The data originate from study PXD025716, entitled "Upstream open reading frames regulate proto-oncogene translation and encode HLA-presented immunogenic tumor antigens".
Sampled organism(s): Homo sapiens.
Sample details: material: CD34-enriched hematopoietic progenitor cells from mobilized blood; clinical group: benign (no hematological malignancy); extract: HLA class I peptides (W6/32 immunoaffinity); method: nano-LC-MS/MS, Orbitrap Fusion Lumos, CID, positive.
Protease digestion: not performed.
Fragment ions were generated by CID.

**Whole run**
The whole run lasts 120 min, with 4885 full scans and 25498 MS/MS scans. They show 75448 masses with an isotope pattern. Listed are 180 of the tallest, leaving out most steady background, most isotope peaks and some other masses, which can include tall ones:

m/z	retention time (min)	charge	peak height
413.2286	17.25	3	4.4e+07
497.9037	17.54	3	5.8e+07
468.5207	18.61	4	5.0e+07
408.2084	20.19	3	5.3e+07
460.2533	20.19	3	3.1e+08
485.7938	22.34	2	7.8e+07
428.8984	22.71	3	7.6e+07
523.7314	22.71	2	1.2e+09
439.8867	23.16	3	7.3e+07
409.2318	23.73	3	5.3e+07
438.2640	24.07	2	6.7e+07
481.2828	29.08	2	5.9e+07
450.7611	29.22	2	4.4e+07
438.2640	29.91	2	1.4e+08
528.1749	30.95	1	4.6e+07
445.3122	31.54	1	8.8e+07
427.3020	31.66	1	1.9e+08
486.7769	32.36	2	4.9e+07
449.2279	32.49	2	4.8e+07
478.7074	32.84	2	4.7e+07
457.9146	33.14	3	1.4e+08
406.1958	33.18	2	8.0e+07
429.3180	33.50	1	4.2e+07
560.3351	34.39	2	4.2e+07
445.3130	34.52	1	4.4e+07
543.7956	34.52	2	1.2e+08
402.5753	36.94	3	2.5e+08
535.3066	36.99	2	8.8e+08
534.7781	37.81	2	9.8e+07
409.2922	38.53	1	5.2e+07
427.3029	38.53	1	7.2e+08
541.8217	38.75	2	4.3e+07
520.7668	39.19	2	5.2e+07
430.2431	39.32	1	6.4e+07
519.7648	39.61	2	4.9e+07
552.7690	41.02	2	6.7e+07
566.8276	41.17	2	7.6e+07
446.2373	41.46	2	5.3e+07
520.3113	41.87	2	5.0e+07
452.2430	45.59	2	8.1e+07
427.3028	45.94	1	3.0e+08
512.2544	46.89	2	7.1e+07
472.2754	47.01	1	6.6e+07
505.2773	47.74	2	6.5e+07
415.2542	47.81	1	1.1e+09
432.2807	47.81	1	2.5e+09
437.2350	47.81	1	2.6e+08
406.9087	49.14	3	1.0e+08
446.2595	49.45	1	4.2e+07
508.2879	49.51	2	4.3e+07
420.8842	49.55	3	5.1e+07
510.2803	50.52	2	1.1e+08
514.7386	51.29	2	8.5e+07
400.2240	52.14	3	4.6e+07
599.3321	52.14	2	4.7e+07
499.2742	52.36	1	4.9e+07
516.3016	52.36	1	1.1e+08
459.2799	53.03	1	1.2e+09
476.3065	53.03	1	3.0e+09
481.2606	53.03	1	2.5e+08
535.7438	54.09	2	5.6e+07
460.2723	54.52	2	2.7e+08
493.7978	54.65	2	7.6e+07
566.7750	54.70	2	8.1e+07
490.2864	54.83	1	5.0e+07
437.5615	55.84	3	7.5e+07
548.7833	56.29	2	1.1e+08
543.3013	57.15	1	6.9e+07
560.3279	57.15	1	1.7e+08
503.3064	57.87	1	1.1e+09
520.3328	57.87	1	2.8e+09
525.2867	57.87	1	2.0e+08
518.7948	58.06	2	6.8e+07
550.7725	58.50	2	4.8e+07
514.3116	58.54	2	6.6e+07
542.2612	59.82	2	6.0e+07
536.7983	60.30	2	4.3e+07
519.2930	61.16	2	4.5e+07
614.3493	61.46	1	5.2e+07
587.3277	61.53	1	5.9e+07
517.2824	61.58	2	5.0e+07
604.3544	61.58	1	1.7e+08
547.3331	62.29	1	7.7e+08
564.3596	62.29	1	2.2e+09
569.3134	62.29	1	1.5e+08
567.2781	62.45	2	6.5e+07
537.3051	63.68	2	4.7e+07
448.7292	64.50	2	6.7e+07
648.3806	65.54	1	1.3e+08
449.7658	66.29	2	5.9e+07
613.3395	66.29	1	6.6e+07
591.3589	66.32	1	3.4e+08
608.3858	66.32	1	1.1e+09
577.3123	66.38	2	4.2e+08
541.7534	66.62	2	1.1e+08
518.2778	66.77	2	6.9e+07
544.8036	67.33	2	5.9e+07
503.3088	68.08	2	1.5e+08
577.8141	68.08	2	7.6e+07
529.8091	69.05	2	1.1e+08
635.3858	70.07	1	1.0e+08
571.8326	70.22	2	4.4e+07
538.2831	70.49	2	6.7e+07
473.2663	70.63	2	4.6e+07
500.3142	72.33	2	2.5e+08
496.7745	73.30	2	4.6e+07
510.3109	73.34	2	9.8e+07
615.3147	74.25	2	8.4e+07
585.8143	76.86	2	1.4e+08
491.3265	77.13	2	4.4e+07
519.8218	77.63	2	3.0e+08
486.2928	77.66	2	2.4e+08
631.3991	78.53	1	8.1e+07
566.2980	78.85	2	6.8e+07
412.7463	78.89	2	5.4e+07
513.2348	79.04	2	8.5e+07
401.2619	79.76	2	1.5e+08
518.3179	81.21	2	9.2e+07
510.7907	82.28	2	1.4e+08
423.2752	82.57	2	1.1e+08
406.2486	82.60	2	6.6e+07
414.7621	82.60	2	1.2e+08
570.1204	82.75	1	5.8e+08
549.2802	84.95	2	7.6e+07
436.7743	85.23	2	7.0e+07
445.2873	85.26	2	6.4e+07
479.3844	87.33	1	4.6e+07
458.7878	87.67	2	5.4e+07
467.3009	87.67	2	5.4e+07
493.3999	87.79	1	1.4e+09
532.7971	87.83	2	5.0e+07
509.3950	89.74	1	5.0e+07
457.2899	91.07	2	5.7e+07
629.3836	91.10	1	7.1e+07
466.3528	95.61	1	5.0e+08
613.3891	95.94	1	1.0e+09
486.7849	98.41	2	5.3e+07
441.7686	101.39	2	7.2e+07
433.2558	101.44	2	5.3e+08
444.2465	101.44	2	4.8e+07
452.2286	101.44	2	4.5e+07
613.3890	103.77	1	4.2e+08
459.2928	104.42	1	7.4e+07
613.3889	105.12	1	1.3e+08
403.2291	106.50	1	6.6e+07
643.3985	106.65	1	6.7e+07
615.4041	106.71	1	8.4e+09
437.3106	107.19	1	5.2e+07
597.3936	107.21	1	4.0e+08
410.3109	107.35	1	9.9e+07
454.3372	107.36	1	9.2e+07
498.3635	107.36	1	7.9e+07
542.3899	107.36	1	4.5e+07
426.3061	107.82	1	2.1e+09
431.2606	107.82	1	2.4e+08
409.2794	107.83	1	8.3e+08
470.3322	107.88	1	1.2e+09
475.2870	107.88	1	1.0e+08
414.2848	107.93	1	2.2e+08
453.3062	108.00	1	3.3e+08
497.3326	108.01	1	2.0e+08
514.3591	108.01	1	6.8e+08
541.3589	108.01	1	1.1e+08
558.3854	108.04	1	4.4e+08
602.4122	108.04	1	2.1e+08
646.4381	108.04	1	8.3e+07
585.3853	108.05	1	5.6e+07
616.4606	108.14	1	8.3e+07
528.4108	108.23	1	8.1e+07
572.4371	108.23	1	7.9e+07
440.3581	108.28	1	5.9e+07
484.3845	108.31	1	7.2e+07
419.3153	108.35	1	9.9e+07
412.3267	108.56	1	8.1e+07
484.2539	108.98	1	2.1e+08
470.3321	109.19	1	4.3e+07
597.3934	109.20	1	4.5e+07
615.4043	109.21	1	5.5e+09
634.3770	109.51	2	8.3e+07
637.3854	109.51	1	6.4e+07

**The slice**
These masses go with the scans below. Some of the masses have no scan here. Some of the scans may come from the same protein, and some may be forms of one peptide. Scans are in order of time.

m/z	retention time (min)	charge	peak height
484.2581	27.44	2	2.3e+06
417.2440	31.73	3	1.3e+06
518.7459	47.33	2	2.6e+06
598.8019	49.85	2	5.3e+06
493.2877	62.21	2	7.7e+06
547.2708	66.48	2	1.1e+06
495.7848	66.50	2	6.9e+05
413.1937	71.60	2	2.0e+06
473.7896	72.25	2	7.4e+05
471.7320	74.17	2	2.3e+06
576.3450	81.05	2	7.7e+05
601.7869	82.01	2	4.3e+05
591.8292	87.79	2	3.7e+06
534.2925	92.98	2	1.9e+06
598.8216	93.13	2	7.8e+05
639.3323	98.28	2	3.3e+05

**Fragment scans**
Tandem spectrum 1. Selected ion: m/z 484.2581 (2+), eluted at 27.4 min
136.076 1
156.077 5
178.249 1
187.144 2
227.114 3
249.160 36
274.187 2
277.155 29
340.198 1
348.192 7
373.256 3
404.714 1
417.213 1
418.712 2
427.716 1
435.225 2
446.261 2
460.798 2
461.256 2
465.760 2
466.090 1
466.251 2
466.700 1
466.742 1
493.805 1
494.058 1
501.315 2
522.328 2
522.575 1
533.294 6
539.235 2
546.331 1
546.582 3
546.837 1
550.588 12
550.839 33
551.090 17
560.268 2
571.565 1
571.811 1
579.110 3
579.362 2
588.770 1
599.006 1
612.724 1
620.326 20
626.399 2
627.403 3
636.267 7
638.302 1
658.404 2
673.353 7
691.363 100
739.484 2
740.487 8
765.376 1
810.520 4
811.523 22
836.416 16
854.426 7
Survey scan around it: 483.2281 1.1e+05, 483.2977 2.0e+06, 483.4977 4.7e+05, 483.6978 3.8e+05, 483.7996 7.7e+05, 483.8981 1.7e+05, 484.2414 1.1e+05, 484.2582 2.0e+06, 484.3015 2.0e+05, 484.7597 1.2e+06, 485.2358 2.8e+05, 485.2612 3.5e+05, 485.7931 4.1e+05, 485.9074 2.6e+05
Assignment: IYASSKDAI
Estimated confidence: 0.99
Protein: Cofilin-1 (CFL1, P23528) (or a close relative)
Peak assignments: immonium Y = 136.076; a2 = 249.160; b2 = 277.155; b3 = 348.192; b4-H2O = 417.213; b8++ = 418.712; y8++ = 427.716; b4 = 435.225; y4 = 446.261; y5 = 533.294; y6 = 620.326; y7-H2O = 673.353; y7 = 691.363; b7 = 765.376; b8 = 836.416; y8 = 854.426
Likely co-fragmented peptide: GRTVLVIAH (2+), giving y1 = 156.077; y2 = 227.114; y3 = 340.198; b6 = 626.399; b7 = 739.484; b8 = 810.520

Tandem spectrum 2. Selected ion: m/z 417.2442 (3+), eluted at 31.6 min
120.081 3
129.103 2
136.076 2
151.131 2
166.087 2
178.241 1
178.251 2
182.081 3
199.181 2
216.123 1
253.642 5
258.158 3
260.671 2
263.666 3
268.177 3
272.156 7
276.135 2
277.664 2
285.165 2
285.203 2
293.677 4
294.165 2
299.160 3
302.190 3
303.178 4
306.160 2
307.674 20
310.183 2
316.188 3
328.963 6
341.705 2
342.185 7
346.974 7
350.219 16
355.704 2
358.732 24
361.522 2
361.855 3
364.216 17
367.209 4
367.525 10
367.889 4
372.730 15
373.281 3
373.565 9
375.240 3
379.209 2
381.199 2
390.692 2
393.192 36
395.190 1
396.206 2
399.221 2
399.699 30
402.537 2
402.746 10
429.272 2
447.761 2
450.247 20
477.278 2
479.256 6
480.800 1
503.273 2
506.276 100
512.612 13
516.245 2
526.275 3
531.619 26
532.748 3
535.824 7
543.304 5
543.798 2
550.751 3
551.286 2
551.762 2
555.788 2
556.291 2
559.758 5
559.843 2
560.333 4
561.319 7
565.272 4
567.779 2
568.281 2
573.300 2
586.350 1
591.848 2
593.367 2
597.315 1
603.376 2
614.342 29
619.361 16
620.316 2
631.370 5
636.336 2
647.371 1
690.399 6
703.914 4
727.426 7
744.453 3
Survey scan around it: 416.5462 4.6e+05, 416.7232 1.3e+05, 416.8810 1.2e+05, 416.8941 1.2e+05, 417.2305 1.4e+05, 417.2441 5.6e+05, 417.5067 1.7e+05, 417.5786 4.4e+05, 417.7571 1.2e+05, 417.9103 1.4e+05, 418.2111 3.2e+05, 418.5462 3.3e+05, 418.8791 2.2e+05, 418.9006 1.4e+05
Assignment: KRFQAIISRM
Estimated confidence: 0.99
Protein: Cryptochrome-2 (CRY2, Q49AN0)
Peak assignments: immonium F = 120.081; y4++ = 253.642; b2-NH3 = 268.177; b4-NH3++ = 272.156; internal FQ = 276.135; b2 = 285.203; y2 = 306.160; b5-NH3++ = 307.674; y5++ = 310.183; b5++ = 316.188; b6-NH3++ = 364.216; b6++ = 372.730; y3 = 393.192; b7++ = 429.272; internal RFQA = 503.273; y4 = 506.276; b4-NH3 = 543.304; b4 = 560.333; y9++ = 561.319; a5 = 603.376; b5-NH3 = 614.342; y5 = 619.361; b5 = 631.370; y6 = 690.399; b6-NH3 = 727.426; b6 = 744.453

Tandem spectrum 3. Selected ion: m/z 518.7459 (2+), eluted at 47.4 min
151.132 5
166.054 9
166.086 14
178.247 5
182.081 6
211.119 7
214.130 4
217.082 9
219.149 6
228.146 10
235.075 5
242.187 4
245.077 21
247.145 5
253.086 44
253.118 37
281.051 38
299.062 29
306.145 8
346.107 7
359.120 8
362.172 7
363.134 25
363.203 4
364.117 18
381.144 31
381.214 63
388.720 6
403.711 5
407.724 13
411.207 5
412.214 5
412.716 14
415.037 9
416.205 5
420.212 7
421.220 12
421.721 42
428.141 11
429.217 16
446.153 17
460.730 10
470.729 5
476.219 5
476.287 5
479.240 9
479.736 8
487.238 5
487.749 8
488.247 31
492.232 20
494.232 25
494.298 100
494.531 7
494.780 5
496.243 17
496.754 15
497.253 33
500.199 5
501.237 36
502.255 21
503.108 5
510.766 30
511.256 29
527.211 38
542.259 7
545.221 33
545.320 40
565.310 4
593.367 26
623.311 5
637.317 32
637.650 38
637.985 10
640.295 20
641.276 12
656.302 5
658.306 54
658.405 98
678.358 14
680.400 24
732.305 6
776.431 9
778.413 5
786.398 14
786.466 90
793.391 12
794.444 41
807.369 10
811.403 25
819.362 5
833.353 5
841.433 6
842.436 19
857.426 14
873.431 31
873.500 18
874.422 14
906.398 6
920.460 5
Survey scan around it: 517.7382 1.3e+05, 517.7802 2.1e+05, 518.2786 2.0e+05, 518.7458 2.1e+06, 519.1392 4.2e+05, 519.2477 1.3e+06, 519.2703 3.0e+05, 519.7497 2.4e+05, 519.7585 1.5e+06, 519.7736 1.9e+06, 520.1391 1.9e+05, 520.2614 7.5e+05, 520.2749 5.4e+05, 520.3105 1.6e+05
Assignment: unassigned

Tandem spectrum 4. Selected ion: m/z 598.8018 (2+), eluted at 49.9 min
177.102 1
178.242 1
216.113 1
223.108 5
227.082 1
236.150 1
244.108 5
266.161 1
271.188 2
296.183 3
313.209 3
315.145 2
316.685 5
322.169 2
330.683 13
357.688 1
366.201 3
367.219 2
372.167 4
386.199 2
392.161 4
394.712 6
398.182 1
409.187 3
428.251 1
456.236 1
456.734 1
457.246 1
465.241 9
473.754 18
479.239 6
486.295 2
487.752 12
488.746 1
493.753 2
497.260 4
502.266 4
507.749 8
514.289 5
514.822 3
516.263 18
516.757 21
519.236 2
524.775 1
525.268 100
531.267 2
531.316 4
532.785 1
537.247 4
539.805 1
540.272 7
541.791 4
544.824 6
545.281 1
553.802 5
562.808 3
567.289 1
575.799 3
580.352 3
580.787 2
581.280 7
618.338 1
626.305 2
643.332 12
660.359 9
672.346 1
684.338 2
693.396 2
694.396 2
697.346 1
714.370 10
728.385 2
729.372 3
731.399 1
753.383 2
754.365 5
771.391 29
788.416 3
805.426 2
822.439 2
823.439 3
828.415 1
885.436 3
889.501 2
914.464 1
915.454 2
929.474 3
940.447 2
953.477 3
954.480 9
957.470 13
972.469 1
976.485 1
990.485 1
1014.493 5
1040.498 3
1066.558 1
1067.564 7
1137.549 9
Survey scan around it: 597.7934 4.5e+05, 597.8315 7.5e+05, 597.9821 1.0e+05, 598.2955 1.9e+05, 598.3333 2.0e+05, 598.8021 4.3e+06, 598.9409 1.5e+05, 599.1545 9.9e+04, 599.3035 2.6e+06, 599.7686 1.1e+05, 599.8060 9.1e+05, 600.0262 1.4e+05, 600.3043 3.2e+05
Assignment: RRAFEAGWGF
Estimated confidence: 0.99
Protein: Dihydropyrimidine dehydrogenase [NADP(+)] (DPYD, Q12882)
Peak assignments: y2 = 223.108; b2-NH3 = 296.183; b2 = 313.209; internal AGW = 315.145; b5-NH3++ = 322.169; b5++ = 330.683; b6-NH3++ = 357.688; b6++ = 366.201; b3-NH3 = 367.219; internal AGWG = 372.167; b7-NH3++ = 386.199; b7++ = 394.712; y3 = 409.187; b8-NH3++ = 479.239; b8++ = 487.752; b9-NH3++ = 507.749; b4-NH3 = 514.289; b9++ = 516.263; b4 = 531.316; y5 = 537.247; b5-NH3 = 643.332; b5 = 660.359; b6-NH3 = 714.370; b6 = 731.399; b7-NH3 = 771.391; b7 = 788.416; b8-NH3 = 957.470; b9-NH3 = 1014.493; y9 = 1040.498

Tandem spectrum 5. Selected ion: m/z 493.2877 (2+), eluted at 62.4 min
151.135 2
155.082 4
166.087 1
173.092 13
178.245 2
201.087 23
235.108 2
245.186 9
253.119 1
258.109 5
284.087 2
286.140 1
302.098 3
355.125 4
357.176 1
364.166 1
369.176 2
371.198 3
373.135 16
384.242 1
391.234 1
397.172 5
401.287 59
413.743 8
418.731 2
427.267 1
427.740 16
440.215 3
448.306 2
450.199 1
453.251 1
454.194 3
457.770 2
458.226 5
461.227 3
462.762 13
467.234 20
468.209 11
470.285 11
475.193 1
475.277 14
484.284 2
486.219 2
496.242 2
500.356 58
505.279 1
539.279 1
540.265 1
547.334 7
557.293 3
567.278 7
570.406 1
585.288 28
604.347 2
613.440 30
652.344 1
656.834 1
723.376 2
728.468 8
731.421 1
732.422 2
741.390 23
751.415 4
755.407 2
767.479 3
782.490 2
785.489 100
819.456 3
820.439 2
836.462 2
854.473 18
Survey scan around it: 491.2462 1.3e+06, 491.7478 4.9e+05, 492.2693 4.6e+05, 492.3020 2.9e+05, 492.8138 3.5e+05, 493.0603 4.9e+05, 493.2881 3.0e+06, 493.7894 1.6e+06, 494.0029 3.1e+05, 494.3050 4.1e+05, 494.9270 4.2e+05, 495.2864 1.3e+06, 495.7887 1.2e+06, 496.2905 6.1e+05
Assignment: AEGDLVRLL
Estimated confidence: 0.99
Protein: Neutrophil cytosol factor 4 (NCF4, Q15080)
Peak assignments: a2 = 173.092; b2 = 201.087; y2 = 245.186; b3 = 258.109; internal EGD-H2O = 284.087; internal GDL = 286.140; internal EGD = 302.098; b4-H2O = 355.125; b7++ = 371.198; b4 = 373.135; y7-H2O++ = 384.242; y3 = 401.287; b8-H2O++ = 418.731; b8++ = 427.740; y8++ = 457.770; a5 = 458.226; b5-H2O = 468.209; precursor-H2O++ = 484.284; b5 = 486.219; y4 = 500.356; a6 = 557.293; b6-H2O = 567.278; b6 = 585.288; y5 = 613.440; b7-H2O = 723.376; y6 = 728.468; b7 = 741.390; y7-H2O = 767.479; y7 = 785.489; b8-H2O = 836.462; b8 = 854.473

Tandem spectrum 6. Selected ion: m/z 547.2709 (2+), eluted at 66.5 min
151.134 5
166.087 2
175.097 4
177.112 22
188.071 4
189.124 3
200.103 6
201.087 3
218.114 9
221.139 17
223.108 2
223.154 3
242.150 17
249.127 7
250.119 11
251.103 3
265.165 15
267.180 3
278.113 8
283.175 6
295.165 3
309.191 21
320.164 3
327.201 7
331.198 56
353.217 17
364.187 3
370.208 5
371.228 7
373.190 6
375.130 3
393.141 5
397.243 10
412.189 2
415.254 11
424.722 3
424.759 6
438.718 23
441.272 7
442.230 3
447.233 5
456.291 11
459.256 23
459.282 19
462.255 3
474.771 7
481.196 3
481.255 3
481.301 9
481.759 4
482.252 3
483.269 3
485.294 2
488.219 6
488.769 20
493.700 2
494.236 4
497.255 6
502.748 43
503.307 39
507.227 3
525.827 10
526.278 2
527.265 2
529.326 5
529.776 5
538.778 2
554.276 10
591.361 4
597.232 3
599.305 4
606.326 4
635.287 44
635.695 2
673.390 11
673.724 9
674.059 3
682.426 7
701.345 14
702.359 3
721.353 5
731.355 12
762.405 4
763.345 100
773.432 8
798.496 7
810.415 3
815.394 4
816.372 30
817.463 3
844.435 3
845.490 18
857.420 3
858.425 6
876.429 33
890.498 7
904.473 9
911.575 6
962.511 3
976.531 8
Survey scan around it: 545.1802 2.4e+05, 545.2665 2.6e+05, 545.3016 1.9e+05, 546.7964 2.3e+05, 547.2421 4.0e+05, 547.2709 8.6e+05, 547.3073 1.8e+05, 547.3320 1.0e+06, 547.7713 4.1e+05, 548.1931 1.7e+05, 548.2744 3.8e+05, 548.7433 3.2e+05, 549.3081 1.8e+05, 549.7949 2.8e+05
Assignment: MLQDFQIQA
Estimated confidence: 0.99
Protein: V-type proton ATPase subunit S1 (ATP6AP1, Q15904)
Peak assignments: y2-H2O = 200.103; y2-NH3 = 201.087; y2 = 218.114; y3 = 331.198; internal QIQ = 370.208; b3 = 373.190; y4-NH3 = 442.230; y4 = 459.256; b4 = 488.219; y5 = 606.326; b5 = 635.287; y6 = 721.353; b6 = 763.345; b7-H2O = 858.425; b7 = 876.429
Likely co-fragmented peptide: NYDFGPIHM (2+), giving b2 = 278.113; b3 = 393.141; y4 = 497.255; y5 = 554.276; b5 = 597.232; y6 = 701.345; y7 = 816.372

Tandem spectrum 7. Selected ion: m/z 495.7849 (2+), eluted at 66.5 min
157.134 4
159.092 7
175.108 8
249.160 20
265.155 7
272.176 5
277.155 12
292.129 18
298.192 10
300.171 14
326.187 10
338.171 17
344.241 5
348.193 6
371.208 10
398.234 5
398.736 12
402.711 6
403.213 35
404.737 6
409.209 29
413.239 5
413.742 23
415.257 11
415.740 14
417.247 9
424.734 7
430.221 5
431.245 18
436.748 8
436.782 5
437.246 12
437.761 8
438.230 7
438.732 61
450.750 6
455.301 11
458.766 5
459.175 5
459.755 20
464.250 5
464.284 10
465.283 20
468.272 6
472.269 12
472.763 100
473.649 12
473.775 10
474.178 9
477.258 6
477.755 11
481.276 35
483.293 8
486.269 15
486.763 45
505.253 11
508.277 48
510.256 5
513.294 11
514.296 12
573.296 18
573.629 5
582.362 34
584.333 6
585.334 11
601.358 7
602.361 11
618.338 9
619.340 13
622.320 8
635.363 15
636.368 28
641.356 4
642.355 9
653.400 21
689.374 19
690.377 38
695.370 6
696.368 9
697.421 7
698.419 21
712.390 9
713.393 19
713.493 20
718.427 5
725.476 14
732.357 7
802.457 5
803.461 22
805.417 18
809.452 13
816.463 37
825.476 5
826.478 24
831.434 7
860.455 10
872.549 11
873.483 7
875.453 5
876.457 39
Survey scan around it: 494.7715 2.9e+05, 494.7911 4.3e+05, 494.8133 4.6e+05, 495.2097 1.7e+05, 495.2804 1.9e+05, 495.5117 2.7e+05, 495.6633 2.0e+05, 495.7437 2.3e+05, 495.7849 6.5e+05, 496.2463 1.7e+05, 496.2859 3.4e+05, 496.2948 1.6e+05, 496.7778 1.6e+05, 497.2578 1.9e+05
Assignment: LLGAGAVAYGV
Estimated confidence: 0.99
Protein: Prohibitin-2 (PHB2, Q99623)
Peak assignments: y2 = 175.108; y3 = 338.171; y4 = 409.209; a6 = 455.301; b6-H2O = 465.283; b6 = 483.293; y5 = 508.277; b7 = 582.362; b8 = 653.400; b9 = 816.463; b10 = 873.483

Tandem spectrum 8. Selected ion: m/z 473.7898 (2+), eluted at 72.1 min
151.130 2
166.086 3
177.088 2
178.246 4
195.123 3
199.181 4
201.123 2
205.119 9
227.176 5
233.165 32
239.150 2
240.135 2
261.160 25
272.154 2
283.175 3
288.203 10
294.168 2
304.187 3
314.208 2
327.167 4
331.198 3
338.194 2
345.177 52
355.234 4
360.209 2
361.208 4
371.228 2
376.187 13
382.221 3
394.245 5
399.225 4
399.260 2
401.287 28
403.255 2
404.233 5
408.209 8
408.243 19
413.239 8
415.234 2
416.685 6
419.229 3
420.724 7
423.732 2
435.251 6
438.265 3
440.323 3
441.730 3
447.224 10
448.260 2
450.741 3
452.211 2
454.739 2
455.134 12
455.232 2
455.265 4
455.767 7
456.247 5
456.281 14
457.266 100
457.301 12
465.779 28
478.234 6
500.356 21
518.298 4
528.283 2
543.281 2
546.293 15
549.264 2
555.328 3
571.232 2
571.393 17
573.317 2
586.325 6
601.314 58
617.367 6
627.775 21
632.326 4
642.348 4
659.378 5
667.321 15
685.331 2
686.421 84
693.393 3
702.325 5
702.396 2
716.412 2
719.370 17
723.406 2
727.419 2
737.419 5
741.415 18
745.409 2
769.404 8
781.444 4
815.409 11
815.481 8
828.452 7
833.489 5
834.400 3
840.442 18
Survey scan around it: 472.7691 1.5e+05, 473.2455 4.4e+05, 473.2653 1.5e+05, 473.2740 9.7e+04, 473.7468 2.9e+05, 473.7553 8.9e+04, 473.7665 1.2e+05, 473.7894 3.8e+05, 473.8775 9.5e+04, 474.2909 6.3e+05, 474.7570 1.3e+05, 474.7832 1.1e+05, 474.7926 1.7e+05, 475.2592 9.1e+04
Assignment: LFDAVIRL
Estimated confidence: 0.99
Protein: Protein timeless homolog (TIMELESS, Q9UNS1)
Peak assignments: a2 = 233.165; b2 = 261.160; y2 = 288.203; b3 = 376.187; internal DAVI = 399.225; y3 = 401.287; b7++ = 408.243; a4 = 419.229; b4 = 447.224; y4 = 500.356; a5 = 518.298; b5-H2O = 528.283; b5 = 546.293; y5 = 571.393; b6 = 659.378; y6 = 686.421; b7 = 815.481; y7 = 833.489

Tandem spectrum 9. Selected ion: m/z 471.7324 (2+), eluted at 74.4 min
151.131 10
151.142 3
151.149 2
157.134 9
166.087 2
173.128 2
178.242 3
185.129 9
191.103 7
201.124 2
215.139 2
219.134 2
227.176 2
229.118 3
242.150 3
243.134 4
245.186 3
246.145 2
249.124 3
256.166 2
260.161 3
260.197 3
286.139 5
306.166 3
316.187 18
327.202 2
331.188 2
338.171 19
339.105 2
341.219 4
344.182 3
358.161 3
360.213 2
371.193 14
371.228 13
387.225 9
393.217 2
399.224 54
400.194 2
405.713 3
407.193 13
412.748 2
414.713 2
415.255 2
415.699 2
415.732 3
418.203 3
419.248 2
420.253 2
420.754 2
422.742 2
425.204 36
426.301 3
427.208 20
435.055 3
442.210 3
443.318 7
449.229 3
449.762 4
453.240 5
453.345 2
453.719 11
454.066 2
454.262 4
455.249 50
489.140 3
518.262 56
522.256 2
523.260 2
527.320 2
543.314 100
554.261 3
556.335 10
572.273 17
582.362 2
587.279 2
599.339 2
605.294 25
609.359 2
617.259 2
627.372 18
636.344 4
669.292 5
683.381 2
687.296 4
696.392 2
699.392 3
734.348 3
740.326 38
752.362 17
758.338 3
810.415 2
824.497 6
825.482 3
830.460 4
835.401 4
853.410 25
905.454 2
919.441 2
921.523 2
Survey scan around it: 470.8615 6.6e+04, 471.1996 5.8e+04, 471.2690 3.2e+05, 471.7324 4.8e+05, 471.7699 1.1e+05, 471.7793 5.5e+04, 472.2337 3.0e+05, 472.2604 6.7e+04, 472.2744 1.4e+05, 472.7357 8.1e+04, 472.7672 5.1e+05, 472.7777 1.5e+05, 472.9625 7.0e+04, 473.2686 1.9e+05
Assignment: ALADFSFTA
Estimated confidence: 0.99
Protein: N-formyl peptide receptor 2 (FPR2, P25090)
Peak assignments: a2 = 157.134; b2 = 185.129; y2 = 191.103; b3 = 256.166; y3 = 338.171; b4 = 371.193; y4-H2O = 407.193; y4 = 425.204; b5 = 518.262; y5-H2O = 554.261; y5 = 572.273; b6-H2O = 587.279; b6 = 605.294; y6-H2O = 669.292; y6 = 687.296; b7-H2O = 734.348; y7-H2O = 740.326; b7 = 752.362; y7 = 758.338; b8-H2O = 835.401; b8 = 853.410
Likely co-fragmented peptide: GLDIPTVQV (2+), giving y2 = 246.145; b3 = 286.139; b4 = 399.224; y5 = 543.314; b7 = 696.392

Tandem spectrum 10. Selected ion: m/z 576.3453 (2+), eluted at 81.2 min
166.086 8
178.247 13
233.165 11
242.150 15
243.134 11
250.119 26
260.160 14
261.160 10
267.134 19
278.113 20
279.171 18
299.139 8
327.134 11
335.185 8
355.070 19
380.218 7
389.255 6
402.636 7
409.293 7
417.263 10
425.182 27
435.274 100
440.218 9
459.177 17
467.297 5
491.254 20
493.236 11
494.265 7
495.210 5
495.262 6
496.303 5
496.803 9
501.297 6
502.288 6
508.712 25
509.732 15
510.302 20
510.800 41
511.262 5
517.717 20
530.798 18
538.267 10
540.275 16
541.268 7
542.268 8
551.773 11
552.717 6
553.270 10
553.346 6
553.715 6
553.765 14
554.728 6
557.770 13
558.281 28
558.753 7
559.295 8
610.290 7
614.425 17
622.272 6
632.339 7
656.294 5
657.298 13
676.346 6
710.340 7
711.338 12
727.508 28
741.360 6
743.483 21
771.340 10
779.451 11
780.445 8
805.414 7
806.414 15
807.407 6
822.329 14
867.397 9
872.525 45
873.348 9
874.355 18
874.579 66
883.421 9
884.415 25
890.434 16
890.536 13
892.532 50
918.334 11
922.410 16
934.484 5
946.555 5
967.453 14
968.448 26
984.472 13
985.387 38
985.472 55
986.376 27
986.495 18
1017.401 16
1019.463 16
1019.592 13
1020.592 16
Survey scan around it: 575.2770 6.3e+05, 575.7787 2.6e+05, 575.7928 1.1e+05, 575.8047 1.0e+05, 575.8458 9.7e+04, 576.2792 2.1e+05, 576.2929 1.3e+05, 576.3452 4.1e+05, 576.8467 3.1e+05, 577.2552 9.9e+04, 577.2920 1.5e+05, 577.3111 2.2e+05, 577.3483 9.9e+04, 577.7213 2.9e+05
Assignment: NYFLKIIQL
Estimated confidence: 0.99
Protein: Putative ribosomal protein uL10-like (RPLP0P6, Q8NHW5) (or a close relative)
Peak assignments: y2-H2O = 242.150; y2-NH3 = 243.134; a2 = 250.119; y2 = 260.160; b2 = 278.113; internal FLK = 389.255; b3 = 425.182; b8-NH3++ = 502.288; b8++ = 510.800; b4 = 538.267; y5 = 614.425; y6 = 727.508; b6 = 779.451; y7 = 874.579; b7 = 892.532; b8 = 1020.592
Likely co-fragmented peptide: YYLTDNLTF (2+), giving y1 = 166.086; y2 = 267.134; b2 = 327.134; y3 = 380.218; b3 = 440.218; y4 = 494.265; b4 = 541.268; b5 = 656.294; y6 = 710.340; b7 = 883.421; b8 = 984.472

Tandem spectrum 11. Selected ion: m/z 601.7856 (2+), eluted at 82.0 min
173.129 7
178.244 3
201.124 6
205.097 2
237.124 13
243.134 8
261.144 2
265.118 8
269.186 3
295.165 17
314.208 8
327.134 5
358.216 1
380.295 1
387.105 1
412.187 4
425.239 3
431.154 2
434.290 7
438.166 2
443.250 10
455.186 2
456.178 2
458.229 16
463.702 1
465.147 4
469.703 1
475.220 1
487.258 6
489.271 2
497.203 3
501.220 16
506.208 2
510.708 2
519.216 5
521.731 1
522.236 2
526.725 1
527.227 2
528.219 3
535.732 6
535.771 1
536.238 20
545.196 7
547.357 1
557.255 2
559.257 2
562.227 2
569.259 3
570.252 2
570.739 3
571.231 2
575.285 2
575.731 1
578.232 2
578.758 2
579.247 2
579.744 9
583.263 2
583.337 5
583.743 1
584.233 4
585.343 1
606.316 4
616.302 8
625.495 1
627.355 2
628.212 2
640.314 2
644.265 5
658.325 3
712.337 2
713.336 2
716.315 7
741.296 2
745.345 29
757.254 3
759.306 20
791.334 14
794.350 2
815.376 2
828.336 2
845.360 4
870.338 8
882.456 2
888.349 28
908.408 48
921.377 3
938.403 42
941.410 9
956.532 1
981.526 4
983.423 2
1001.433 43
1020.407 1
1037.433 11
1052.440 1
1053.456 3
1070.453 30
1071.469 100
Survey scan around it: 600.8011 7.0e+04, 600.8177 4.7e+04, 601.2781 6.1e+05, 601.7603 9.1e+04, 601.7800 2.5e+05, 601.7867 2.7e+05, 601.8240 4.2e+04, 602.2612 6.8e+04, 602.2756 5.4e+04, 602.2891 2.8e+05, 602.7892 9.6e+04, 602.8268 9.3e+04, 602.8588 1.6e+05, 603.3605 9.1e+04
Assignment: MLLEEEYYL
Estimated confidence: 0.99
Protein: Deubiquitinase MYSM1 (MYSM1, Q5VVJ2)
Peak assignments: y2 = 295.165; b3 = 358.216; internal EYY-H2O = 438.166; internal EYY = 456.178; y3 = 458.229; b4 = 487.258; internal LEEE = 501.220; y4-H2O = 569.259; b5 = 616.302; y5 = 716.315; b6 = 745.345; y6 = 845.360; b7 = 908.408; b8-H2O = 1053.456; b8 = 1071.469

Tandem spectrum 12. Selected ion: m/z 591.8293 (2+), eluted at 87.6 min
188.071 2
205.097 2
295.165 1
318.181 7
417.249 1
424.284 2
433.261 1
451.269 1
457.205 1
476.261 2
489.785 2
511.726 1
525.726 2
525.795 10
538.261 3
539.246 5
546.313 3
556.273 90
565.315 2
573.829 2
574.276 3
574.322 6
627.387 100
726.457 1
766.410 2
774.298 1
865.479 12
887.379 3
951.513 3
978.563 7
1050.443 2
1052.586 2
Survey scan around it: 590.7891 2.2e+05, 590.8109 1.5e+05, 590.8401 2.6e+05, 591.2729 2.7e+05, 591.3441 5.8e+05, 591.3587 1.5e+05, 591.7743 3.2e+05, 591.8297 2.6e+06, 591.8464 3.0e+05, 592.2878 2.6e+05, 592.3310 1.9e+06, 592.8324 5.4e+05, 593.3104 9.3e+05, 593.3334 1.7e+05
Assignment: AEQQVPLVLW
Estimated confidence: 0.99
Protein: V-type proton ATPase subunit S1 (ATP6AP1, Q15904)
Peak assignments: y1 = 205.097; y2 = 318.181; y3 = 417.249; b4 = 457.205; b5-H2O = 538.261; b5-NH3 = 539.246; b5 = 556.273; y5 = 627.387; y6 = 726.457; b7 = 766.410; b8 = 865.479; b9 = 978.563

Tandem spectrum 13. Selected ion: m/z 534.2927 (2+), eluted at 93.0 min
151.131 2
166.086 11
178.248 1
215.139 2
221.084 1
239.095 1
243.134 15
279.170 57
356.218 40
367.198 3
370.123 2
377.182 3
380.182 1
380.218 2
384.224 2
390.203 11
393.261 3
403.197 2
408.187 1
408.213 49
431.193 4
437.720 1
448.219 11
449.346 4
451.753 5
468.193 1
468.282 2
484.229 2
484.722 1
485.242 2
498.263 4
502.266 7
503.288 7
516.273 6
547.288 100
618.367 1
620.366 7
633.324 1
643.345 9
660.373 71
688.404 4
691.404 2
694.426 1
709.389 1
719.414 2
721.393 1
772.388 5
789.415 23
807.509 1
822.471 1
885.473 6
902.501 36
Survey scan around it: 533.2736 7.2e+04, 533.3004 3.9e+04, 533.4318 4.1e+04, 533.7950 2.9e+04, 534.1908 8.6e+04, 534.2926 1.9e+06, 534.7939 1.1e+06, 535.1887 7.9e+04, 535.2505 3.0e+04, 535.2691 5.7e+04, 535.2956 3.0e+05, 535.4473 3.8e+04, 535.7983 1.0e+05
Assignment: VYNAVLELF
Estimated confidence: 0.99
Protein: Tyrosine-protein phosphatase non-receptor type 22 (PTPN22, Q9Y2R2)
Peak assignments: y1 = 166.086; internal LE-CO = 215.139; internal LE = 243.134; y2 = 279.170; internal LEL = 356.218; b3 = 377.182; y3-H2O = 390.203; y3 = 408.213; b4-NH3 = 431.193; b4 = 448.219; y4-H2O = 503.288; b5 = 547.288; y5 = 620.366; b6-NH3 = 643.345; b6 = 660.373; y6 = 691.404; b7-NH3 = 772.388; b7 = 789.415; b8-NH3 = 885.473; b8 = 902.501

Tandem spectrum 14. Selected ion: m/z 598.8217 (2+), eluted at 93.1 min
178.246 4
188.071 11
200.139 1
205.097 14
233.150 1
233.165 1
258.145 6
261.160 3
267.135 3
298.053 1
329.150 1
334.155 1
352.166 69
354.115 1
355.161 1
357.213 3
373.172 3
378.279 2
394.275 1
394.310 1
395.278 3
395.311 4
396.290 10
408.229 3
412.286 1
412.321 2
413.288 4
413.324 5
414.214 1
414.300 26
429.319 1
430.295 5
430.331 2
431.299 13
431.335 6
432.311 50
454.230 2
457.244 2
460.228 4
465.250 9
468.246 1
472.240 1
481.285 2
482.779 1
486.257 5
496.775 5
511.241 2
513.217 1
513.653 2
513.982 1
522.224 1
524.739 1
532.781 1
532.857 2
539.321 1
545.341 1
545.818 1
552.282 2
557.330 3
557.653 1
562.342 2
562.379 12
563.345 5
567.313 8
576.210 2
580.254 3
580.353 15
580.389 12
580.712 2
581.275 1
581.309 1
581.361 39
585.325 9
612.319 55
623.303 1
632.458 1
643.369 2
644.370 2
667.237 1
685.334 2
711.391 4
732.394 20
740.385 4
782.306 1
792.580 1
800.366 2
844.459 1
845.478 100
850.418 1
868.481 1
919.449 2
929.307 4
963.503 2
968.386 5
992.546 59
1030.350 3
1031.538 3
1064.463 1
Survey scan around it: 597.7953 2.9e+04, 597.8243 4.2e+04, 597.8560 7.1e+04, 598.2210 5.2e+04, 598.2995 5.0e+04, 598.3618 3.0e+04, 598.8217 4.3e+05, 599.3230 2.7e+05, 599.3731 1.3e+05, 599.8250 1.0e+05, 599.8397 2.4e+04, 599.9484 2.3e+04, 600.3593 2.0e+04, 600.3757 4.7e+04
Assignment: KEDLVFIFW
Estimated confidence: 0.99
Protein: Cofilin-1 (CFL1, P23528) (or a close relative)
Peak assignments: y1 = 205.097; internal FI-CO = 233.165; b2 = 258.145; internal FI = 261.160; y2-H2O = 334.155; y2 = 352.166; b3-H2O = 355.161; b3 = 373.172; internal FIF = 408.229; y3 = 465.250; b4-H2O = 468.246; b4 = 486.257; b8++ = 496.775; a5 = 557.330; b5-H2O = 567.313; b5 = 585.325; y4 = 612.319; y5 = 711.391; b6 = 732.394; b7 = 845.478; b8 = 992.546

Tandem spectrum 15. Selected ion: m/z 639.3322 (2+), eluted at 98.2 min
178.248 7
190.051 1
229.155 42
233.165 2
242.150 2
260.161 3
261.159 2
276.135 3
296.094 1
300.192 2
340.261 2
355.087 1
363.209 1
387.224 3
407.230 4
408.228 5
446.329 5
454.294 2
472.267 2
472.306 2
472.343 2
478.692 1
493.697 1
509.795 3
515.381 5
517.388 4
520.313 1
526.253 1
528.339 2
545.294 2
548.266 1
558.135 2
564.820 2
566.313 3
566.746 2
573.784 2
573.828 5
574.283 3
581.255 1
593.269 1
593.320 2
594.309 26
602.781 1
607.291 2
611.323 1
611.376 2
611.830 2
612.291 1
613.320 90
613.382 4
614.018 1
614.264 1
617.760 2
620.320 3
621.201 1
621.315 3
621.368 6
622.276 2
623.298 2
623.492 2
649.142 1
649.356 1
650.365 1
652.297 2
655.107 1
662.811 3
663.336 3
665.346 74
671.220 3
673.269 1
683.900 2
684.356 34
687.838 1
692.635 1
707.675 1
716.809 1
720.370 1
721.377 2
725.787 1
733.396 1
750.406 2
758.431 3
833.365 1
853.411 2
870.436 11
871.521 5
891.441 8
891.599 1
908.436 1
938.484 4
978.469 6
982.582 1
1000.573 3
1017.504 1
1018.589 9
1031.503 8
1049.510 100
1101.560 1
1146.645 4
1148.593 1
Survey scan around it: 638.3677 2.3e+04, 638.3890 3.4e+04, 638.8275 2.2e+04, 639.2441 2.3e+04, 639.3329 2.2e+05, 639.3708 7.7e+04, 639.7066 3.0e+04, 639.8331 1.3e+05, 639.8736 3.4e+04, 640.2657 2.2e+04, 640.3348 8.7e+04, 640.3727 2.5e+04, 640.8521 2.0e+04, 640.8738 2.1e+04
Assignment: FIFWAPESAPL
Estimated confidence: 0.99
Protein: Cofilin-1 (CFL1, P23528) (or a close relative)
Peak assignments: y2 = 229.155; a2 = 233.165; b2 = 261.159; y3 = 300.192; y4 = 387.224; b3 = 408.228; a4 = 566.313; b4 = 594.309; y6 = 613.320; b5 = 665.346; y7 = 684.356; y8 = 870.436; b7 = 891.441; b8 = 978.469; y9 = 1017.504; b9-H2O = 1031.503; b9 = 1049.510
Likely co-fragmented peptide: ILLTSTELFQL (2+), giving y2 = 260.161; b3 = 340.261; y3 = 407.230; y4 = 520.313; b5 = 528.339; y5 = 649.356; y6 = 750.406; b7 = 758.431; y8 = 938.484; b9 = 1018.589; b10 = 1146.645

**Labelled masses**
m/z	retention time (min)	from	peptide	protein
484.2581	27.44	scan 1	IYASSKDAI	CFL1 (or a close relative)
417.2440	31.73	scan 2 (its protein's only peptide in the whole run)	KRFQAIISRM	CRY2 (rests on one peptide)
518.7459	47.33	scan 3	no label	-
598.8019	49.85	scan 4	RRAFEAGWGF	DPYD
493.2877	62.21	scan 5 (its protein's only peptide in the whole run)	AEGDLVRLL	NCF4 (rests on one peptide)
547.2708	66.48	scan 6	MLQDFQIQA	ATP6AP1
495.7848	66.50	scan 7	LLGAGAVAYGV	PHB2
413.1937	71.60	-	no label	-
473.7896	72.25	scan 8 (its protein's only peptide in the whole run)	LFDAVIRL	TIMELESS (rests on one peptide)
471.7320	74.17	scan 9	ALADFSFTA	FPR2
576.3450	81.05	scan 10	NYFLKIIQL	RPLP0P6 (or a close relative)
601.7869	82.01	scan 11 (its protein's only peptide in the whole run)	MLLEEEYYL	MYSM1 (rests on one peptide)
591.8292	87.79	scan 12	AEQQVPLVLW	ATP6AP1
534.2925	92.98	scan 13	VYNAVLELF	PTPN22
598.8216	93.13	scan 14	KEDLVFIFW	CFL1 (or a close relative)
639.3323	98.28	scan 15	FIFWAPESAPL	CFL1 (or a close relative)

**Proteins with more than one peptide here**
- Scans 1, 14 and 15: 3 peptides of Cofilin-1 (CFL1, P23528). These scans cover residues 96-111 and 116-124 of its 166 residues. Each could also come from a close relative.
- Scans 6 and 12: 2 peptides of V-type proton ATPase subunit S1 (ATP6AP1, Q15904). These scans cover residues 41-50 and 396-404 of its 470 residues.